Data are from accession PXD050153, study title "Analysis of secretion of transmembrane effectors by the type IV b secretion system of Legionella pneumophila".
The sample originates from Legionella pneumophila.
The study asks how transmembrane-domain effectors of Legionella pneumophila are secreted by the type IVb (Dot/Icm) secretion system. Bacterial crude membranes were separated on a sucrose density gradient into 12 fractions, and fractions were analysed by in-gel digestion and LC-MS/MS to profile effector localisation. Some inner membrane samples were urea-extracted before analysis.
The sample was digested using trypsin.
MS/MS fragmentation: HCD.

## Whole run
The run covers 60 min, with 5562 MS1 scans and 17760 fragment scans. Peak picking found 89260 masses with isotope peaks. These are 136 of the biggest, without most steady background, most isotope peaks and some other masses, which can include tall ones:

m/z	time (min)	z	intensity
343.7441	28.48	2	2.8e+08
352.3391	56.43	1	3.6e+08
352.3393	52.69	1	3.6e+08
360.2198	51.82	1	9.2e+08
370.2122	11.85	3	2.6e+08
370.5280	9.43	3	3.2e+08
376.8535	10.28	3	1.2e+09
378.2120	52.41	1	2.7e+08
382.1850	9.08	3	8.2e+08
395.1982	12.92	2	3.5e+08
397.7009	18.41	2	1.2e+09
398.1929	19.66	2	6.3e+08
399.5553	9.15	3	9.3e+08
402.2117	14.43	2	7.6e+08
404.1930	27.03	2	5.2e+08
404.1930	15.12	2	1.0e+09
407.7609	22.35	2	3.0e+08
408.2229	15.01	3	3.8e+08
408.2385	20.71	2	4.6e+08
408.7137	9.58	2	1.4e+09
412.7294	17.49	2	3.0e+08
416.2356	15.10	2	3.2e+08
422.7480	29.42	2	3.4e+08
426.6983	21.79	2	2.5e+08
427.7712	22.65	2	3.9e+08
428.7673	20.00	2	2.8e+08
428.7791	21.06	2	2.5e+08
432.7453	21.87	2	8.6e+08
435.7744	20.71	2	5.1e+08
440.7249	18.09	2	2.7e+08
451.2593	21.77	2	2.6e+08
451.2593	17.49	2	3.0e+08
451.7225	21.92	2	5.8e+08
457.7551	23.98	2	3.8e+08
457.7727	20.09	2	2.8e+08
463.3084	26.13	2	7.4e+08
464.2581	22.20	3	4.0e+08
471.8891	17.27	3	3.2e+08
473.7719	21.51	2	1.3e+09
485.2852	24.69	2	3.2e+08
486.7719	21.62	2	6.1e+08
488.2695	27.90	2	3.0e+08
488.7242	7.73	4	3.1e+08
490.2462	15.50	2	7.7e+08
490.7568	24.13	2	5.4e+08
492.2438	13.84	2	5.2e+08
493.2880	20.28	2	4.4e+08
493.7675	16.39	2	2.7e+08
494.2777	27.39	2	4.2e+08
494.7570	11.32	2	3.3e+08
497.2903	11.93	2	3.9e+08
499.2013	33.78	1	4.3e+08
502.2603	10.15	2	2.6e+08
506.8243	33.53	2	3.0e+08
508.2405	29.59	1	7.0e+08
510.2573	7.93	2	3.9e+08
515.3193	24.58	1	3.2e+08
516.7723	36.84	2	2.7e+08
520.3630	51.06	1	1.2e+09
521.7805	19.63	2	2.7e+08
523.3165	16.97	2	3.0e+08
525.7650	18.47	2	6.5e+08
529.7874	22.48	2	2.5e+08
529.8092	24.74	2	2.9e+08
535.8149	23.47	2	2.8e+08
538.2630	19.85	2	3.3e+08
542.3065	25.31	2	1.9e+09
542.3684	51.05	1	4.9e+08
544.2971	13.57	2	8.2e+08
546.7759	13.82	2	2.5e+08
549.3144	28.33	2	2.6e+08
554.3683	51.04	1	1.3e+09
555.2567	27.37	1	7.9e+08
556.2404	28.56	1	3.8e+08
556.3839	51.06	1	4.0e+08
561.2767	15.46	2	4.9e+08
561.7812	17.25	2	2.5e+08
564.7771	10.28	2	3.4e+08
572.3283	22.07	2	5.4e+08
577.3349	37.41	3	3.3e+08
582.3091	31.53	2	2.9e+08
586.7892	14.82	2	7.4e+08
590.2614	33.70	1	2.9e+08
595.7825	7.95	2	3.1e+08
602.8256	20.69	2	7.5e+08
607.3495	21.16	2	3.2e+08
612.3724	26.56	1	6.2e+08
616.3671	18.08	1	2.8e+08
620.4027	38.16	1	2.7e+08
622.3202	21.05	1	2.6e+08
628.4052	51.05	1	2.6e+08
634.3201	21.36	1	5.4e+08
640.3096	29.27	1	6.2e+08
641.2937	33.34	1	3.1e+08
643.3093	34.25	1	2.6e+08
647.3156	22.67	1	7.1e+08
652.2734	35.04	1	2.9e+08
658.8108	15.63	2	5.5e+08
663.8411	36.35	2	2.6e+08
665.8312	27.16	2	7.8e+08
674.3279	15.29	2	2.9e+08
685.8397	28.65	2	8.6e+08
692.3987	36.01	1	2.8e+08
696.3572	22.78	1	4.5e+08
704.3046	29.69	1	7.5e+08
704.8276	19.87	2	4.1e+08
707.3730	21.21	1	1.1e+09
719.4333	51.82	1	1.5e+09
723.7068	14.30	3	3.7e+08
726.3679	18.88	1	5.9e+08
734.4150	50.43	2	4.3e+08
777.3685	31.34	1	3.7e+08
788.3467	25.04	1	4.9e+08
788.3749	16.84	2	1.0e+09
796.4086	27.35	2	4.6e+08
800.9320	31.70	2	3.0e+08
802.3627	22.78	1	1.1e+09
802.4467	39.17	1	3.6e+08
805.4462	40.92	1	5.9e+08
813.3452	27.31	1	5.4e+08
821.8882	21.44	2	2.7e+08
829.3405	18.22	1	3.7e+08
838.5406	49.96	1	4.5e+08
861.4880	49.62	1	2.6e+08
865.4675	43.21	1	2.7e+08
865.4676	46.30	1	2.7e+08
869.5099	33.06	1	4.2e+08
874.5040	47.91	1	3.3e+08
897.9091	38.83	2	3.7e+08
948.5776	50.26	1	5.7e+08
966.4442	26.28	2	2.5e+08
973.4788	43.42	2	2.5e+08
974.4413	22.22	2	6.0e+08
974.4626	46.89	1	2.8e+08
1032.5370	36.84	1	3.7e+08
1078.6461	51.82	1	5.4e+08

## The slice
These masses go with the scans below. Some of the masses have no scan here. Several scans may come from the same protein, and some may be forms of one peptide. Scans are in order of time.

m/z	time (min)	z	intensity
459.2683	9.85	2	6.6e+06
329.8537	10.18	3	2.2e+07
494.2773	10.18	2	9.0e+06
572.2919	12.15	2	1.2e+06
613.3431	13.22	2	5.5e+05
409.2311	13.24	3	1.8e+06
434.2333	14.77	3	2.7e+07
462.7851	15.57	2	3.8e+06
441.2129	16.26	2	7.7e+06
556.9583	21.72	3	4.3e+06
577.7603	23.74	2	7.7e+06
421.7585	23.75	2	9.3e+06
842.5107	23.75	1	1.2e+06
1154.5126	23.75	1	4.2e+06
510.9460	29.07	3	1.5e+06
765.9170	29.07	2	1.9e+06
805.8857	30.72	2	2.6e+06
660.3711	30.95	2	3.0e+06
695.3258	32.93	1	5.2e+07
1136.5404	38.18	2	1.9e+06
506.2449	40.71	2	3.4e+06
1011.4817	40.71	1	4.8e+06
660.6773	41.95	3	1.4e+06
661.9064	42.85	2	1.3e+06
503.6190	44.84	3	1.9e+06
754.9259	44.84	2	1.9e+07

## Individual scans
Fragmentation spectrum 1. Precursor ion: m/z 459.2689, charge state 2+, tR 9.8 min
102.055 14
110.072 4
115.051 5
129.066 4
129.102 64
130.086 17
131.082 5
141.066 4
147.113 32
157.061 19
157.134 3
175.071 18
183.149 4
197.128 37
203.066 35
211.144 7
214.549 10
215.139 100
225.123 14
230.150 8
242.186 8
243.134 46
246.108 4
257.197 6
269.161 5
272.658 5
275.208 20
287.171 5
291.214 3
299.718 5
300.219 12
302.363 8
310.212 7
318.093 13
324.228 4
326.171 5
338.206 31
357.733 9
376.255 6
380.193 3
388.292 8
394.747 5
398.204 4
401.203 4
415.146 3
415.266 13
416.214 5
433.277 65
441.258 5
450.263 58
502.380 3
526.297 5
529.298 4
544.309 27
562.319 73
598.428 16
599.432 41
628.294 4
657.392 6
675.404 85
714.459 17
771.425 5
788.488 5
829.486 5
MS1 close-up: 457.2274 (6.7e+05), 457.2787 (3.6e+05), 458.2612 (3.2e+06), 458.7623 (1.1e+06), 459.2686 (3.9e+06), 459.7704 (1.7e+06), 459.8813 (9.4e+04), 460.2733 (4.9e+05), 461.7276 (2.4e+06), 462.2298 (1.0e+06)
Explained peaks: 147.113 -> y1 +K, 275.208 -> y2 +K, 376.255 -> y3 +T, 433.277 -> y4 +G, 562.319 -> y5 +E, 675.404 -> y6 +L, 338.206 -> y6^2, 788.488 -> y7 +L, 394.747 -> y7^2, 243.134 -> b2 +EL, 771.425 -> b7, 129.102 -> y1-H2O, 130.086 -> y1-NH3, 257.197 -> y2-H2O, 415.266 -> y4-H2O, 544.309 -> y5-H2O, 272.658 -> y5-H2O^2, 657.392 -> y6-H2O, 225.123 -> b2-H2O, 102.055 -> a1, 215.139 -> a2, 450.263 -> precursor-H2O^2, 230.150 -> internal TK, 269.161 -> internal GTK-H2O, 287.171 -> internal GTK, 401.203 -> internal LEGT, 416.214 -> internal EGTK
Putative peptide: ELLEGTKK (99%)
Source protein: Carboxymuconolactone decarboxylase family protein (JBJ86_10360, A0AAN5NF55)

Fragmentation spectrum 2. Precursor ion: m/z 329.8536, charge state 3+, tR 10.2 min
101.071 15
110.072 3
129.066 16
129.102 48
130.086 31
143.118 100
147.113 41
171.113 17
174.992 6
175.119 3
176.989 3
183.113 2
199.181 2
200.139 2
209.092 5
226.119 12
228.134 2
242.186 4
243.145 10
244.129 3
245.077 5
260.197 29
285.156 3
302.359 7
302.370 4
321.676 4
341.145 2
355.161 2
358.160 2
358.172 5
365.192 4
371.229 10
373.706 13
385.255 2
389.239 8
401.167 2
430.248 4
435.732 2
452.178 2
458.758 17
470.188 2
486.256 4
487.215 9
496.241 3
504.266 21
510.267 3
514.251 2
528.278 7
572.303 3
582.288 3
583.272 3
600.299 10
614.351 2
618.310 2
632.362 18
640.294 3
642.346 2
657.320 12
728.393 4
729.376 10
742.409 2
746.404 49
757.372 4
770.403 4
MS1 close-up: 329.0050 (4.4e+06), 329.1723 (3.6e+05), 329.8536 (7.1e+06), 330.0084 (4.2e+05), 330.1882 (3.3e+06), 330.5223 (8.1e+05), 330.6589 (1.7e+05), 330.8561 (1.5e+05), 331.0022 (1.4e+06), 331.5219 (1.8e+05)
Explained peaks: 147.113 -> y1 +K, 260.197 -> y2 +L, 389.239 -> y3 +E, 504.266 -> y4 +D, 632.362 -> y5 +K, 746.404 -> y6 +N, 373.706 -> y6^2, 430.248 -> y7^2 +I, 458.758 -> y8^2 +G, 129.066 -> b2 +AG, 129.102 -> y1-H2O, 130.086 -> y1-NH3, 242.186 -> y2-H2O, 371.229 -> y3-H2O, 486.256 -> y4-H2O, 614.351 -> y5-H2O, 728.393 -> y6-H2O, 729.376 -> y6-NH3, 365.192 -> y6-NH3^2, 582.288 -> b6-NH3, 101.071 -> a2, 143.118 -> internal GI-CO, 171.113 -> internal GI, 200.139 -> internal IN-CO, 228.134 -> internal IN, 243.145 -> internal NK, 244.129 -> internal KD, 245.077 -> internal DE, 285.156 -> internal GIN, 358.160 -> internal DEL, 358.172 -> internal NKD, 487.215 -> internal NKDE
Putative peptide: AGINKDELK (99%)
Source protein: Carboxymuconolactone decarboxylase family protein (JBJ86_10360, A0AAN5NF55)

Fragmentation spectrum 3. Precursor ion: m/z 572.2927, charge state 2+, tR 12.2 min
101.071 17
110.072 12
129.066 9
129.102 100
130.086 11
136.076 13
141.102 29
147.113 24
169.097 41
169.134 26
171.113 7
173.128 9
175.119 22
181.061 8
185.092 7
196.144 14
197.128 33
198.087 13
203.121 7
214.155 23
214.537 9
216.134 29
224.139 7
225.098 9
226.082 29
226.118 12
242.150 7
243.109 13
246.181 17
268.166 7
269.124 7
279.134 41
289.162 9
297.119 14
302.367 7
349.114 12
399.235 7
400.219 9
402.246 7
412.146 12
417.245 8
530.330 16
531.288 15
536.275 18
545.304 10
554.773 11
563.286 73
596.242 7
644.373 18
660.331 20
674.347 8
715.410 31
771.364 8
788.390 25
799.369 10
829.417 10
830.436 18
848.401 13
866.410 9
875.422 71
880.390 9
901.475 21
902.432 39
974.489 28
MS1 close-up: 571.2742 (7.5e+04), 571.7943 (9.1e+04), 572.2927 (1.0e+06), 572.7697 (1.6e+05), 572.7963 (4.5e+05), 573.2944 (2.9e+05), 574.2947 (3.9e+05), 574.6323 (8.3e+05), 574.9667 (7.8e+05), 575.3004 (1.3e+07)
Explained peaks: 175.119 -> y1 +R, 289.162 -> y2 +N, 402.246 -> y3 +L, 531.288 -> y4 +E, 660.331 -> y5 +E, 788.390 -> y6 +Q, 902.432 -> y7 +N, 242.150 -> b2 +QI, 771.364 -> y6-NH3, 224.139 -> b2-H2O, 101.071 -> a1, 214.155 -> a2, 563.286 -> precursor-H2O^2
Putative peptide: QINQEELNR (99%)
Source protein: Microtubule-binding protein (JBJ86_07520, A0AAN5PFR1)

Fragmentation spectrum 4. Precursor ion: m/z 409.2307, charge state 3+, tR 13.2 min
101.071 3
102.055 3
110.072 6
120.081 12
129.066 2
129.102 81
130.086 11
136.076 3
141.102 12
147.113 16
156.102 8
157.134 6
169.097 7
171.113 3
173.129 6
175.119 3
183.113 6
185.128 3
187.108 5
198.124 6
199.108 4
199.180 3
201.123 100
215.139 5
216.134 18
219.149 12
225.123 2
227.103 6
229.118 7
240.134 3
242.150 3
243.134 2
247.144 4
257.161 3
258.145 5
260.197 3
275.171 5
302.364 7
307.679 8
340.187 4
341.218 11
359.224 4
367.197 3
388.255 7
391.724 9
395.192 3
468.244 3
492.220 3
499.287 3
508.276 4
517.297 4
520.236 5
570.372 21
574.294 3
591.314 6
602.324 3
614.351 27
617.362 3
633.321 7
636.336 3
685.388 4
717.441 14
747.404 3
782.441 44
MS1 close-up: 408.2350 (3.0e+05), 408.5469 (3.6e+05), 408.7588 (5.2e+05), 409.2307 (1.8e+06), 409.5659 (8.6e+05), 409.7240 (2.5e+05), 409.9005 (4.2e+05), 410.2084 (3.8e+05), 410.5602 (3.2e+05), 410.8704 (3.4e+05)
Explained peaks: 147.113 -> y1 +K, 275.171 -> y2 +Q, 388.255 -> y3 +I, 517.297 -> y4 +E, 614.351 -> y5 +P, 307.679 -> y5^2, 685.388 -> y6 +A, 782.441 -> y7 +P, 391.724 -> y7^2, 499.287 -> y9^2 +SK, 229.118 -> b2 +DI, 129.102 -> y1-H2O, 130.086 -> y1-NH3, 257.161 -> y2-H2O, 258.145 -> y2-NH3, 201.123 -> a2, 141.102 -> internal PA-CO, 169.097 -> internal PA, 198.124 -> internal SK-H2O, 199.108 -> internal PE-CO, 215.139 -> internal EI-CO, 216.134 -> internal SK, 225.123 -> internal EI-H2O, 227.103 -> internal PE, 242.150 -> internal IQ, 243.134 -> internal EI, 340.187 -> internal PEI, 395.192 -> internal PAPE, 468.244 -> internal PEIQ, 508.276 -> internal PAPEI, 636.336 -> internal PAPEIQ, 101.071 -> immonium Q, 102.055 -> immonium E
Putative peptide: DISKPAPEIQK (99%)
Source protein: SidG (Q6RCQ5)

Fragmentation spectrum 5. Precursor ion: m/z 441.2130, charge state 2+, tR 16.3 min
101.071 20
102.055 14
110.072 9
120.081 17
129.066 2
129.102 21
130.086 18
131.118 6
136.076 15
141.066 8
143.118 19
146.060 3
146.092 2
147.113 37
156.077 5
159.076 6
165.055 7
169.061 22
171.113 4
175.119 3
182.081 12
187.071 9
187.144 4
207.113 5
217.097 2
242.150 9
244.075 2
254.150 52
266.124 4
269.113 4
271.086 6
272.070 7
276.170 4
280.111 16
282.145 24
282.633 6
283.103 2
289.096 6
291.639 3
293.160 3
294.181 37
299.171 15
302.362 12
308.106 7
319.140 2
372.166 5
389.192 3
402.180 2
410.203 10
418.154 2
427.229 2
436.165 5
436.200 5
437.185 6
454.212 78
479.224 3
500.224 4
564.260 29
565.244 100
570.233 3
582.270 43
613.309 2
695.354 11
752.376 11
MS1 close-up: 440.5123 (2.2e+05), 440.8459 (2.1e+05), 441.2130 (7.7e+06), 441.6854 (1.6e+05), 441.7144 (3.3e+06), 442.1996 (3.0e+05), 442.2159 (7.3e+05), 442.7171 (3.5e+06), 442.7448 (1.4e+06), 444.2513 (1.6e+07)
Explained peaks: 147.113 -> y1 +K, 294.181 -> y2 +F, 454.212 -> y3 +C[+57.0215], 582.270 -> y4 +Q, 291.639 -> y4^2, 695.354 -> y5 +I, 752.376 -> y6 +G, 187.071 -> b2 +EG, 129.102 -> y1-H2O, 130.086 -> y1-NH3, 276.170 -> y2-H2O, 436.200 -> y3-H2O, 437.185 -> y3-NH3, 564.260 -> y4-H2O, 565.244 -> y4-NH3, 169.061 -> b2-H2O, 282.145 -> b3-H2O, 410.203 -> b4-H2O, 570.233 -> b5-H2O, 102.055 -> a1, 159.076 -> a2, 143.118 -> internal GI-CO, 171.113 -> internal GI, 242.150 -> internal IQ, 280.111 -> internal C[+57.0215]F-CO, 289.096 -> internal QC[+57.0215], 299.171 -> internal GIQ, 308.106 -> internal C[+57.0215]F, 402.180 -> internal IQC[+57.0215], 436.165 -> internal QC[+57.0215]F, 101.071 -> immonium Q, 120.081 -> immonium F
Putative peptide: EGIQC[+57.0215]FK (99%)
Source protein: Sel-1 protein (JBK99_10110, A0A128KVS3)

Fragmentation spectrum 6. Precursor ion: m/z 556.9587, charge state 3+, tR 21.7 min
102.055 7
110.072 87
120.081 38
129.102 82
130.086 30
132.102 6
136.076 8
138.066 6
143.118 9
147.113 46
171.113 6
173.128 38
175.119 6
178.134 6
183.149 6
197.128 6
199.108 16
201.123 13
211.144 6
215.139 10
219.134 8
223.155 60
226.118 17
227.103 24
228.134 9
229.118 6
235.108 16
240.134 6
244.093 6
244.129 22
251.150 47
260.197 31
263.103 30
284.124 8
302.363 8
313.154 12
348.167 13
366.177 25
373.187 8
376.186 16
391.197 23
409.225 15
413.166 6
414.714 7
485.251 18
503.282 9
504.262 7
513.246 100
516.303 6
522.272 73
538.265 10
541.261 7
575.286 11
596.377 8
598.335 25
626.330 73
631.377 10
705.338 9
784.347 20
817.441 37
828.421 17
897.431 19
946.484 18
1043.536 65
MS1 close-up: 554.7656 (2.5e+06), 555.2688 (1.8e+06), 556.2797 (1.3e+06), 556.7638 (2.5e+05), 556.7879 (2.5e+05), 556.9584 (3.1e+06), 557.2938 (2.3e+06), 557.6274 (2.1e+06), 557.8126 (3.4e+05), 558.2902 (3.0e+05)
Explained peaks: 147.113 -> y1 +K, 260.197 -> y2 +I, 503.282 -> y4 +NE, 631.377 -> y5 +K, 817.441 -> y7 +GE, 409.225 -> y7^2, 946.484 -> y8 +E, 1043.536 -> y9 +P, 522.272 -> y9^2, 251.150 -> b2 +HI, 366.177 -> b3 +D, 513.246 -> b4 +F, 626.330 -> b5 +I, 705.338 -> b12^2, 129.102 -> y1-H2O, 130.086 -> y1-NH3, 348.167 -> b3-H2O, 575.286 -> b10-NH3^2, 223.155 -> a2, 485.251 -> a4, 598.335 -> a5, 183.149 -> internal IP-CO, 199.108 -> internal PE-CO, 201.123 -> internal ID-CO, 211.144 -> internal IP, 227.103 -> internal PE, 229.118 -> internal ID, 235.108 -> internal DF-CO, 244.093 -> internal NE, 263.103 -> internal DF, 284.124 -> internal PEG, 376.186 -> internal IDF, 413.166 -> internal PEGE, 541.261 -> internal PEGEK, 102.055 -> immonium E, 110.072 -> immonium H, 120.081 -> immonium F
Putative peptide: HIDFIPEGEKNEIK (99%)
Source protein: Integral membrane protein (JBJ86_03050, A0AAN5PEV4)

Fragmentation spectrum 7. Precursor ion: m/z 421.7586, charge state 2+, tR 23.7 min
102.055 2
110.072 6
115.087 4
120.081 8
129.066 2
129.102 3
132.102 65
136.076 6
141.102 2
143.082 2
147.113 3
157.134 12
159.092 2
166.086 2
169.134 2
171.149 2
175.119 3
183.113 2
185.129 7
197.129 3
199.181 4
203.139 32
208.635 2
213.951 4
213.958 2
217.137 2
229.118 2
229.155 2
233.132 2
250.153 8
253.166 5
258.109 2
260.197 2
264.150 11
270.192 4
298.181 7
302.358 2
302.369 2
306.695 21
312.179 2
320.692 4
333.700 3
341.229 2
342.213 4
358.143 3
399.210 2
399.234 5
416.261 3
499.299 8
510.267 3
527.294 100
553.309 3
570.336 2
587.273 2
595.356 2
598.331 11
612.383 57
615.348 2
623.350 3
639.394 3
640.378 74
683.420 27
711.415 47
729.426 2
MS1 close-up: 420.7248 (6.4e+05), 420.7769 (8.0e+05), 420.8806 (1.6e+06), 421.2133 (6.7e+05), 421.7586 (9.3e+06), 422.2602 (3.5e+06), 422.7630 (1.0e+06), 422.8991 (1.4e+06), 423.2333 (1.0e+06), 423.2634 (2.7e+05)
Explained peaks: 132.102 -> y1 +L, 203.139 -> y2 +A, 729.426 -> y6, 270.192 -> b2 +LR, 399.234 -> b3 +E, 527.294 -> b4 +Q, 264.150 -> b4^2, 640.378 -> b5 +I, 320.692 -> b5^2, 711.415 -> b6 +A, 185.129 -> y2-H2O, 253.166 -> b2-NH3, 510.267 -> b4-NH3, 623.350 -> b5-NH3, 312.179 -> b5-NH3^2, 499.299 -> a4, 612.383 -> a5, 683.420 -> a6, 258.109 -> internal EQ, 102.055 -> immonium E
Putative peptide: LREQIAL (99%)
Source protein: Carboxymuconolactone decarboxylase family protein (JBJ86_10360, A0AAN5NF55)

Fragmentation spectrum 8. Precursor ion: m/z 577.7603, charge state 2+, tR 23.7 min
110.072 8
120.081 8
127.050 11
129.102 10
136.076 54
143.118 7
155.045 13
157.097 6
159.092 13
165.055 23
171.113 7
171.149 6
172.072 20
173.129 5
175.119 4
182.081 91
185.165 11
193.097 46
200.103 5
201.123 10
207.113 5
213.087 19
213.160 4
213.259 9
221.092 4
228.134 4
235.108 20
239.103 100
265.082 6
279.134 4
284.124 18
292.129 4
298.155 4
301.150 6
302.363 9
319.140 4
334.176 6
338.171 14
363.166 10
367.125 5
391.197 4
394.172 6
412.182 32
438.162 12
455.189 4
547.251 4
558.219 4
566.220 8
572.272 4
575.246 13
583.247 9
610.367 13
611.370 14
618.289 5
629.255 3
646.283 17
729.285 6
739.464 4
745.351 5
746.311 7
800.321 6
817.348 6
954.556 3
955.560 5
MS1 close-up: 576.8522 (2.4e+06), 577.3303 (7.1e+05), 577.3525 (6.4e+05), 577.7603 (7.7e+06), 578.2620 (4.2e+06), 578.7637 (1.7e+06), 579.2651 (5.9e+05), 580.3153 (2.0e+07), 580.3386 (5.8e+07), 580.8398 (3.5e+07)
Explained peaks: 182.081 -> y1 +Y, 239.103 -> y2 +G, 338.171 -> y3 +V, 572.272 -> y5 +YA, 172.072 -> b2 +GN, 455.189 -> b5 +PDA, 583.247 -> b6 +Q, 746.311 -> b7 +Y, 817.348 -> b8 +A, 221.092 -> y2-H2O, 391.197 -> y4-H2O, 155.045 -> b2-NH3, 367.125 -> b4-NH3, 438.162 -> b5-NH3, 566.220 -> b6-NH3, 729.285 -> b7-NH3, 800.321 -> b8-NH3, 129.102 -> internal VG-CO, 143.118 -> internal AV-CO, 157.097 -> internal VG, 171.113 -> internal AV, 200.103 -> internal AQ, 207.113 -> internal YA-CO, 213.087 -> internal PD, 228.134 -> internal AVG, 235.108 -> internal YA, 284.124 -> internal PDA, 292.129 -> internal QY, 334.176 -> internal YAV, 363.166 -> internal AQY, 412.182 -> internal PDAQ, 575.246 -> internal PDAQY, 646.283 -> internal PDAQYA, 136.076 -> immonium Y
Putative peptide: GNPDAQYAVGY (99%)
Source protein: Sel-1 protein (JBK99_10110, A0A128KVS3)

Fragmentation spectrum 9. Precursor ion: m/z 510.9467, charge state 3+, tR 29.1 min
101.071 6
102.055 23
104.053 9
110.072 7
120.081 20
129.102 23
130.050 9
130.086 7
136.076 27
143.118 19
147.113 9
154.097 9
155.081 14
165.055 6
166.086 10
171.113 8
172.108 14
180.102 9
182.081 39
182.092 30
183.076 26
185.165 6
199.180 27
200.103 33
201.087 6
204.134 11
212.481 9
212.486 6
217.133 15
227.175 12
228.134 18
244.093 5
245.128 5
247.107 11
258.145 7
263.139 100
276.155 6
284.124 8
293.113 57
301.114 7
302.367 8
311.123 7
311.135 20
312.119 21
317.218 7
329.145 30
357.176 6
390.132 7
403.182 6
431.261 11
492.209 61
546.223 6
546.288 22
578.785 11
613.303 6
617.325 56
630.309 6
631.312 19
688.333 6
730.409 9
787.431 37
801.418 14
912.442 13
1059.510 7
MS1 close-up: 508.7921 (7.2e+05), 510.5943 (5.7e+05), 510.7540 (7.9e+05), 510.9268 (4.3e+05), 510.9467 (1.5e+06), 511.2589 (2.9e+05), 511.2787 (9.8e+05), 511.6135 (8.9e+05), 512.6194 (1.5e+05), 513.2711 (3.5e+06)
Explained peaks: 147.113 -> y1 +K, 204.134 -> y2 +G, 317.218 -> y3 +L, 431.261 -> y4 +N, 546.288 -> y5 +D, 617.325 -> y6 +A, 730.409 -> y7 +L, 787.431 -> y8 +G, 631.312 -> b5, 801.418 -> b7 +IG, 129.102 -> y1-H2O, 130.086 -> y1-NH3, 613.303 -> b5-H2O, 301.114 -> internal ADN, 357.176 -> internal GLAD, 390.132 -> internal EEM, 102.055 -> immonium E, 104.053 -> immonium M
Putative peptide: LKEEMIGLADNLGK (99%)
Source protein: Microtubule-binding protein (JBJ86_07520, A0AAN5PFR1)

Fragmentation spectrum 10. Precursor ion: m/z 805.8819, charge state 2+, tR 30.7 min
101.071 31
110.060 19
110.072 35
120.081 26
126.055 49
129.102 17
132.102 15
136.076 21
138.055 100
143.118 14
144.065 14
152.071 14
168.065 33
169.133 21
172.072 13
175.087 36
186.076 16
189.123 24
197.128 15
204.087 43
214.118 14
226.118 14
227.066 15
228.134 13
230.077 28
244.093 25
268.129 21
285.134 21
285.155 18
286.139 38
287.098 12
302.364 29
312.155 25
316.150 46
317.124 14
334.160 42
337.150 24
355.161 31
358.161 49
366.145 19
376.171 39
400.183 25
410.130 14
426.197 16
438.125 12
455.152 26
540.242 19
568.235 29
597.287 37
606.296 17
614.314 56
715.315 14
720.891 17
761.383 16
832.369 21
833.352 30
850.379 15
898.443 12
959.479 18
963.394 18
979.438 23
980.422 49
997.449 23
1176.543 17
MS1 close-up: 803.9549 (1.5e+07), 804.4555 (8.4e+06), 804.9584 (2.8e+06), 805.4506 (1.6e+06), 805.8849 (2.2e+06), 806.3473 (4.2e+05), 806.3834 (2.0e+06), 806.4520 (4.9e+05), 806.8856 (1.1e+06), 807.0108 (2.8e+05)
Explained peaks: 132.102 -> y1 +L, 189.123 -> y2 +G, 614.314 -> y6, 761.383 -> y7 +F, 898.443 -> y8 +H, 244.093 -> b2 +QD, 850.379 -> b7, 997.449 -> b8 +F, 597.287 -> b10^2 +PV, 285.155 -> y3-H2O, 286.139 -> y3-NH3, 400.183 -> y4-H2O, 227.066 -> b2-NH3, 455.152 -> b4-NH3, 568.235 -> b5-NH3, 832.369 -> b7-H2O, 833.352 -> b7-NH3, 979.438 -> b8-H2O, 980.422 -> b8-NH3, 1176.543 -> b10-NH3, 101.071 -> a1, 287.098 -> internal DNG, 312.155 -> internal PVD, 426.197 -> internal PVDN, 110.072 -> immonium H, 120.081 -> immonium F
Putative peptide: QDNNLQHFPVDNGL (99%)
Source protein: Sel-1 protein (JBK99_10110, A0A128KVS3)

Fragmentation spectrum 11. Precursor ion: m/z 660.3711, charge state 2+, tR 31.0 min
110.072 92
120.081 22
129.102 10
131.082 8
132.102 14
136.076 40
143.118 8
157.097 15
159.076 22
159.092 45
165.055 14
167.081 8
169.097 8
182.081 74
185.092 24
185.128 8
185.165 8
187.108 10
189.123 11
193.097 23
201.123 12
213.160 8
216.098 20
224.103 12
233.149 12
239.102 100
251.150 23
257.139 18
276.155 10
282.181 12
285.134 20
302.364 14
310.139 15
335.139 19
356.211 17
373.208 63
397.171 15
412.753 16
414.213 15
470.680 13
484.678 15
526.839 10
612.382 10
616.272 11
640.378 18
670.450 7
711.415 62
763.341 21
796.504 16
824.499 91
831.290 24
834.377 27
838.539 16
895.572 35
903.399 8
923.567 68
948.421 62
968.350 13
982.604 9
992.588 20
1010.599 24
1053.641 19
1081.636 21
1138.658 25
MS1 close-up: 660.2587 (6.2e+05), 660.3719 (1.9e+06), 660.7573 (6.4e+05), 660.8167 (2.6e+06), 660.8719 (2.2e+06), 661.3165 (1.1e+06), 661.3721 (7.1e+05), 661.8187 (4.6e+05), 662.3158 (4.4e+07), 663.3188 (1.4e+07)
Explained peaks: 182.081 -> y1 +Y, 239.102 -> y2 +G, 310.139 -> y3 +A, 397.171 -> y4 +S, 640.378 -> b5, 711.415 -> b6 +A, 356.211 -> b6^2, 824.499 -> b7 +L, 412.753 -> b7^2, 923.567 -> b8 +V, 1010.599 -> b9 +S, 1081.636 -> b10 +A, 1138.658 -> b11 +G, 992.588 -> b9-H2O, 612.382 -> a5, 796.504 -> a7, 895.572 -> a8, 982.604 -> a9, 1053.641 -> a10, 216.098 -> internal SAG, 136.076 -> immonium Y
Putative peptide: LREQIALVSAGY (99%)
Source protein: Carboxymuconolactone decarboxylase family protein (JBJ86_10360, A0AAN5NF55)

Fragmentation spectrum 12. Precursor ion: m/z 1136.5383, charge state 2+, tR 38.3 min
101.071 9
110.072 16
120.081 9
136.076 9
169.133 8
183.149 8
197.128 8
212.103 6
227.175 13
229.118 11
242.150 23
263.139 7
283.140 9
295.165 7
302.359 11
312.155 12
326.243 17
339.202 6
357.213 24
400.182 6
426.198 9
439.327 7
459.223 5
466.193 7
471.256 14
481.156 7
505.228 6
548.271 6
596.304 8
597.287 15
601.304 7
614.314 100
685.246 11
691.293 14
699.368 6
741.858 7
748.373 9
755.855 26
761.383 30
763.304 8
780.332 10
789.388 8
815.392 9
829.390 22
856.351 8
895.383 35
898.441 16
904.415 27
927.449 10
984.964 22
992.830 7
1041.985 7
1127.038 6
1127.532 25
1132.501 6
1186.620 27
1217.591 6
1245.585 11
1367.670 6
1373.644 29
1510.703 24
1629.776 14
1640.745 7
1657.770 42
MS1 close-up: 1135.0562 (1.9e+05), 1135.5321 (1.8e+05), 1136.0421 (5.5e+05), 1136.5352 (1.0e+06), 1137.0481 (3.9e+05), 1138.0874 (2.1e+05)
Explained peaks: 614.314 -> y6, 761.383 -> y7 +F, 898.441 -> y8 +H, 1367.670 -> y12, 741.858 -> y13^2 +D, 789.388 -> b6, 904.415 -> b7 +D, 1132.501 -> b9 +NN, 1245.585 -> b10 +L, 1373.644 -> b11 +Q, 1510.703 -> b12 +H, 755.855 -> b12^2, 1657.770 -> b13 +F, 829.390 -> b13^2, 927.449 -> b15^2 +PV, 984.964 -> b16^2 +D, 1041.985 -> b17^2 +N, 400.182 -> y4-H2O, 596.304 -> y6-H2O, 597.287 -> y6-NH3, 1640.745 -> b13-NH3, 1217.591 -> a10, 1629.776 -> a13, 1127.038 -> precursor-H2O^2, 1127.532 -> precursor-NH3^2, 169.133 -> internal PV-CO, 197.128 -> internal PV, 242.150 -> internal LQ, 312.155 -> internal PVD, 426.198 -> internal PVDN, 459.223 -> internal FPVD, 101.071 -> immonium Q, 110.072 -> immonium H, 120.081 -> immonium F
Putative peptide: DRELFQDNNLQHFPVDNGL with an M+1 precursor (90%)
Source protein: Sel-1 protein (JBK99_10110, A0A128KVS3)

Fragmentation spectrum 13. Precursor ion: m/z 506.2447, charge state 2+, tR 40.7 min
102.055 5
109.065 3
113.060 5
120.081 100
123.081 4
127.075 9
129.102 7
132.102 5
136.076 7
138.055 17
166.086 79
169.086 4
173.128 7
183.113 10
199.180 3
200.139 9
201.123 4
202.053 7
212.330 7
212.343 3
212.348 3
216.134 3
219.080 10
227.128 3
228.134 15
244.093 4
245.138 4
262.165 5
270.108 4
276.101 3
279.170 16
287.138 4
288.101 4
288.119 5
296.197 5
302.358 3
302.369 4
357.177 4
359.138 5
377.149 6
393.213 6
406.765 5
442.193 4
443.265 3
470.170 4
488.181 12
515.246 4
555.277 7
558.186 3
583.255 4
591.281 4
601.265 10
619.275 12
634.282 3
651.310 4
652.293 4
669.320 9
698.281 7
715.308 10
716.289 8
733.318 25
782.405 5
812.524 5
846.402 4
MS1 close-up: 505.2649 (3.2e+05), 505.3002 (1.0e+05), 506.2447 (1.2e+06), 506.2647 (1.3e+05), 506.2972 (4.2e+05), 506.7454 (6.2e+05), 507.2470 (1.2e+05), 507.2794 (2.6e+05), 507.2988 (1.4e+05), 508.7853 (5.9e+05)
Explained peaks: 166.086 -> y1 +F, 279.170 -> y2 +L, 393.213 -> y3 +N, 219.080 -> b2 +AM[+15.9949], 276.101 -> b3 +G, 377.149 -> b4 +T, 619.275 -> b6 +EL, 733.318 -> b7 +N, 846.402 -> b8 +L, 359.138 -> b4-H2O, 442.193 -> b5-CH4SO, 488.181 -> b5-H2O, 555.277 -> b6-CH4SO, 601.265 -> b6-H2O, 669.320 -> b7-CH4SO, 715.308 -> b7-H2O, 716.289 -> b7-NH3, 782.405 -> b8-CH4SO, 591.281 -> a6, 200.139 -> internal LN-CO, 228.134 -> internal LN, 270.108 -> internal GTE-H2O, 288.119 -> internal GTE, 357.177 -> internal ELN, 102.055 -> immonium E, 120.081 -> immonium F
Putative peptide: AM[+15.9949]GTELNLF (99%)
Source protein: Carboxymuconolactone decarboxylase family protein (JBJ86_10360, A0AAN5NF55)

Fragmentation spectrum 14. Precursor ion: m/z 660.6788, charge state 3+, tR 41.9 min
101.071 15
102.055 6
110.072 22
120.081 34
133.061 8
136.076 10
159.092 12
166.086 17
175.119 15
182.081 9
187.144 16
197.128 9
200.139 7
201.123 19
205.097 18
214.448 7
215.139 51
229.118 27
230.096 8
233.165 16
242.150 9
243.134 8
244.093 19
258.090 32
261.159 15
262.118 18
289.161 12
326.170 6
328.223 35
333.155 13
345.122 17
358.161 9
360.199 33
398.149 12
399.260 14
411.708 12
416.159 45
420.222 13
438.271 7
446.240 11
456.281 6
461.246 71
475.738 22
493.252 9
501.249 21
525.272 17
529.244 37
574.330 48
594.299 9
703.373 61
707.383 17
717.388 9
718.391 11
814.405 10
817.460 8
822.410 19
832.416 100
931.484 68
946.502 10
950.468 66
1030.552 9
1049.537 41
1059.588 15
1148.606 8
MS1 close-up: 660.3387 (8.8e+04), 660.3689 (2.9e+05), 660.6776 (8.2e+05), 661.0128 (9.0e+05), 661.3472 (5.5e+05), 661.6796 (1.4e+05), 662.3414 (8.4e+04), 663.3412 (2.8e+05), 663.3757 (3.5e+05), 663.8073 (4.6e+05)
Explained peaks: 175.119 -> y1 +R, 289.161 -> y2 +N, 360.199 -> y3 +A, 461.246 -> y4 +T, 574.330 -> y5 +I, 703.373 -> y6 +E, 832.416 -> y7 +E, 931.484 -> y8 +V, 1030.552 -> y9 +V, 493.252 -> b5, 594.299 -> b6 +T, 707.383 -> b7 +L, 822.410 -> b8 +D, 411.708 -> b8^2, 950.468 -> b9 +Q, 475.738 -> b9^2, 1049.537 -> b10 +V, 525.272 -> b10^2, 1148.606 -> b11 +V, 814.405 -> y7-H2O, 187.144 -> internal TL-CO, 197.128 -> internal TL-H2O, 201.123 -> internal LD-CO, 215.139 -> internal TL, 229.118 -> internal LD, 243.134 -> internal EI, 244.093 -> internal DQ, 358.161 -> internal VEE, 101.071 -> immonium Q, 102.055 -> immonium E, 110.072 -> immonium H
Putative peptide: GLHGQTLDQVVEEITANR (99%)
Source protein: Integral membrane protein (JBJ86_03050, A0AAN5PEV4)

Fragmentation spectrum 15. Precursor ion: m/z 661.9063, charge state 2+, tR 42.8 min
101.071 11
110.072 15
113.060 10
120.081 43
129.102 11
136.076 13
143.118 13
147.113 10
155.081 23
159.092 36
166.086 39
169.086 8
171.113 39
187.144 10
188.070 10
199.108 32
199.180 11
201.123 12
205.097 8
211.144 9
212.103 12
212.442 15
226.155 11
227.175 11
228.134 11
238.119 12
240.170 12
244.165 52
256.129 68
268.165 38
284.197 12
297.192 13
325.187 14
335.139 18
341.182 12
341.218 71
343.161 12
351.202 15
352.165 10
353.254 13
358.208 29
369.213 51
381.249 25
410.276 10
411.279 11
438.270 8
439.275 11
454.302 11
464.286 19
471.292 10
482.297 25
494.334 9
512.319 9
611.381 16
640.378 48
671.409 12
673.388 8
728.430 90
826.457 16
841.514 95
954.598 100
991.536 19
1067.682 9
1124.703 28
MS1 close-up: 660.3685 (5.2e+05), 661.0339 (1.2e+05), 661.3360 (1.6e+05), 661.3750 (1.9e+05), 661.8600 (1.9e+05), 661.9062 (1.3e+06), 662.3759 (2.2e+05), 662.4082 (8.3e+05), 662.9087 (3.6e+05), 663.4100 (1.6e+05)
Explained peaks: 147.113 -> y1 +K, 244.165 -> y2 +P, 358.208 -> y3 +N, 471.292 -> y4 +L, 671.409 -> y6 +SL, 728.430 -> y7 +G, 841.514 -> y8 +I, 954.598 -> y9 +I, 1067.682 -> y10 +I, 1124.703 -> y11 +G, 611.381 -> y12^2 +P, 199.108 -> b2 +TP, 256.129 -> b3 +G, 369.213 -> b4 +I, 482.297 -> b5 +I, 129.102 -> y1-H2O, 226.155 -> y2-H2O, 341.182 -> y3-NH3, 238.119 -> b3-H2O, 351.202 -> b4-H2O, 464.286 -> b5-H2O, 171.113 -> a2, 228.134 -> a3, 341.218 -> a4, 454.302 -> a5, 155.081 -> internal PG, 199.180 -> internal II-CO, 201.123 -> internal SL, 212.103 -> internal NP, 227.175 -> internal II, 268.165 -> internal PGI, 284.197 -> internal GII, 325.187 -> internal LNP, 381.249 -> internal PGII, 438.270 -> internal LLNP, 494.334 -> internal PGIII
Putative peptide: TPGIIIGSLLNPK (99%)
Source protein: SidG (Q6RCQ5)

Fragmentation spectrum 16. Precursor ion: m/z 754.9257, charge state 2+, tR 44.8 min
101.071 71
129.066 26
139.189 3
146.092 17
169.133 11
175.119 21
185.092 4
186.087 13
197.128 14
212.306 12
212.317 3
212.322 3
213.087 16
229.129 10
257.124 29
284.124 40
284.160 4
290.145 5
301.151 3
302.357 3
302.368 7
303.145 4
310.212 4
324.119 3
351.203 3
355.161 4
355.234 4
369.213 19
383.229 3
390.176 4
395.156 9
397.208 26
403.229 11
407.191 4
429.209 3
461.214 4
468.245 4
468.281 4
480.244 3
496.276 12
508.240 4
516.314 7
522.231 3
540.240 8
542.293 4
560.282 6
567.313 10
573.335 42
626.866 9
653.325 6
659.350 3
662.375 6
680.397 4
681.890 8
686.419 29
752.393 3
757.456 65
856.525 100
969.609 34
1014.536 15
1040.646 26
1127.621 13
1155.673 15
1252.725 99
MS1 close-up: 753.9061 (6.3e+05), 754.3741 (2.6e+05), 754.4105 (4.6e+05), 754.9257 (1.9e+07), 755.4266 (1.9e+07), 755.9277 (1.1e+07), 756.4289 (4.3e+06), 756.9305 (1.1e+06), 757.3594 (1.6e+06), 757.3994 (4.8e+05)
Explained peaks: 175.119 -> y1 +R, 290.145 -> y2 +D, 403.229 -> y3 +L, 516.314 -> y4 +I, 573.335 -> y5 +G, 686.419 -> y6 +L, 757.456 -> y7 +A, 856.525 -> y8 +V, 969.609 -> y9 +I, 1040.646 -> y10 +A, 1155.673 -> y11 +D, 1252.725 -> y12 +P, 626.866 -> y12^2, 129.066 -> b2 +AG, 257.124 -> b3 +Q, 540.240 -> b6 +PDA, 653.325 -> b7 +I, 752.393 -> b8 +V, 681.890 -> y13-H2O^2, 522.231 -> b6-H2O, 101.071 -> a2, 229.129 -> a3, 185.092 -> internal PD-CO, 186.087 -> internal GQ, 213.087 -> internal PD, 284.124 -> internal PDA, 355.234 -> internal AIVA, 397.208 -> internal PDAI, 496.276 -> internal PDAIV, 567.313 -> internal PDAIVA
Putative peptide: AGQPDAIVALGILDR (99%)
Source protein: Sel-1 protein (JBK99_10110, A0A128KVS3)

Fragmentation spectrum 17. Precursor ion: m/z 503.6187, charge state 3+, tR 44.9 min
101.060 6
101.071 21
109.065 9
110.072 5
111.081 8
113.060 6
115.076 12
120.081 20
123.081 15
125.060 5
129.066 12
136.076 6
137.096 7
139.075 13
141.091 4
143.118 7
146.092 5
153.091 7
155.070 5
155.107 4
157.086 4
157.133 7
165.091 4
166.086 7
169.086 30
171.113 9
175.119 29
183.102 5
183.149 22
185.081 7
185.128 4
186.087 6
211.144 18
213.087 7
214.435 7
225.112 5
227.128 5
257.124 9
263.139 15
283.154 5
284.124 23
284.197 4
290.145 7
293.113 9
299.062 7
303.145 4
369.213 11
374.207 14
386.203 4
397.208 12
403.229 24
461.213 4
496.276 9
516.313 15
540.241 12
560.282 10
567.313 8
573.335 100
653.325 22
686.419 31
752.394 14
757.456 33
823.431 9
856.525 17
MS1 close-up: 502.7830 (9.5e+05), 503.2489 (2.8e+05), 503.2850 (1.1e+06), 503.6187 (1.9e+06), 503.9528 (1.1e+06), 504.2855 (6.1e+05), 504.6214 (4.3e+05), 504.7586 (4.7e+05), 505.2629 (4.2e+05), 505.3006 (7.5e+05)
The same neutral mass as scan 16, in a different charge state and at about the same time. Shared peaks include that scan's y1, y2, y3, y4, y5, y6, y7 and y8.
Explained peaks: 175.119 -> y1 +R, 290.145 -> y2 +D, 403.229 -> y3 +L, 516.313 -> y4 +I, 573.335 -> y5 +G, 686.419 -> y6 +L, 757.456 -> y7 +A, 856.525 -> y8 +V, 129.066 -> b2 +AG, 257.124 -> b3 +Q, 540.241 -> b6 +PDA, 653.325 -> b7 +I, 752.394 -> b8 +V, 823.431 -> b9 +A, 386.203 -> y3-NH3, 101.071 -> a2, 143.118 -> internal VA-CO, 157.133 -> internal AI-CO, 171.113 -> internal VA, 185.128 -> internal AI, 186.087 -> internal GQ, 213.087 -> internal PD, 284.124 -> internal PDA, 284.197 -> internal AIV, 397.208 -> internal PDAI, 496.276 -> internal PDAIV, 567.313 -> internal PDAIVA
Putative peptide: AGQPDAIVALGILDR (99%)
Source protein: Sel-1 protein (JBK99_10110, A0A128KVS3)

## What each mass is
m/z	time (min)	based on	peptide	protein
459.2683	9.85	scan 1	ELLEGTKK	Carboxymuconolactone decarboxylase family protein (A0AAN5NF55)
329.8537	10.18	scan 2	AGINKDELK	Carboxymuconolactone decarboxylase family protein (A0AAN5NF55)
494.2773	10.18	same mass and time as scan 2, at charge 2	AGINKDELK	Carboxymuconolactone decarboxylase family protein (A0AAN5NF55)
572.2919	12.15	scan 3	QINQEELNR	Microtubule-binding protein (A0AAN5PFR1)
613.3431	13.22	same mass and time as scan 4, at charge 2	DISKPAPEIQK	SidG (Q6RCQ5)
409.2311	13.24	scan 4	DISKPAPEIQK	SidG (Q6RCQ5)
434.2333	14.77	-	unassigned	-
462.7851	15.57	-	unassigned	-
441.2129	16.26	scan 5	EGIQC[+57.0215]FK	Sel-1 protein (A0A128KVS3)
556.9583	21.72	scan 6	HIDFIPEGEKNEIK	Integral membrane protein (A0AAN5PEV4)
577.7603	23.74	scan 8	GNPDAQYAVGY	Sel-1 protein (A0A128KVS3)
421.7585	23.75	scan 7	LREQIAL	Carboxymuconolactone decarboxylase family protein (A0AAN5NF55)
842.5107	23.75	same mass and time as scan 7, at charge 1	LREQIAL	Carboxymuconolactone decarboxylase family protein (A0AAN5NF55)
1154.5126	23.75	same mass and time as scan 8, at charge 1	GNPDAQYAVGY	Sel-1 protein (A0A128KVS3)
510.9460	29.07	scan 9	LKEEMIGLADNLGK	Microtubule-binding protein (A0AAN5PFR1)
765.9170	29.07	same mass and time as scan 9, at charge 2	LKEEMIGLADNLGK	Microtubule-binding protein (A0AAN5PFR1)
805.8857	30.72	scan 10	QDNNLQHFPVDNGL	Sel-1 protein (A0A128KVS3)
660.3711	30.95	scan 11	LREQIALVSAGY	Carboxymuconolactone decarboxylase family protein (A0AAN5NF55)
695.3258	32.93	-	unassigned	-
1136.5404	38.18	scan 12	DRELFQDNNLQHFPVDNGL with an M+1 precursor	Sel-1 protein (A0A128KVS3)
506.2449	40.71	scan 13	AM[+15.9949]GTELNLF	Carboxymuconolactone decarboxylase family protein (A0AAN5NF55)
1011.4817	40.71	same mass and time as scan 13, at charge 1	AM[+15.9949]GTELNLF	Carboxymuconolactone decarboxylase family protein (A0AAN5NF55)
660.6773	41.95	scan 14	GLHGQTLDQVVEEITANR	Integral membrane protein (A0AAN5PEV4)
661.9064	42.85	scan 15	TPGIIIGSLLNPK	SidG (Q6RCQ5)
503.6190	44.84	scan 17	AGQPDAIVALGILDR	Sel-1 protein (A0A128KVS3)
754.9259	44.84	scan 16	AGQPDAIVALGILDR	Sel-1 protein (A0A128KVS3)

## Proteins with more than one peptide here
- Scans 1, 2, 7, 11 and 13: 5 peptides of Carboxymuconolactone decarboxylase family protein (JBJ86_10360, A0AAN5NF55). These scans cover residues 18-34, 63-74 and 91-99 of its 184 residues.
- Scans 3 and 9: 2 peptides of Microtubule-binding protein (JBJ86_07520, A0AAN5PFR1). These scans cover residues 137-150 and 230-238 of its 405 residues.
- Scans 4 and 15: 2 peptides of SidG (Q6RCQ5). These scans cover residues 448-458 and 715-727 of its 965 residues.
- Scans 5, 8, 10, 12, 16 and 17: 5 peptides of Sel-1 protein (JBK99_10110, A0A128KVS3). These scans cover residues 29-35, 53-63, 88-102 and 107-125 of its 125 residues.
- Scans 6 and 14: 2 peptides of Integral membrane protein (JBJ86_03050, A0AAN5PEV4). These scans cover residues 103-116 and 123-140 of its 247 residues.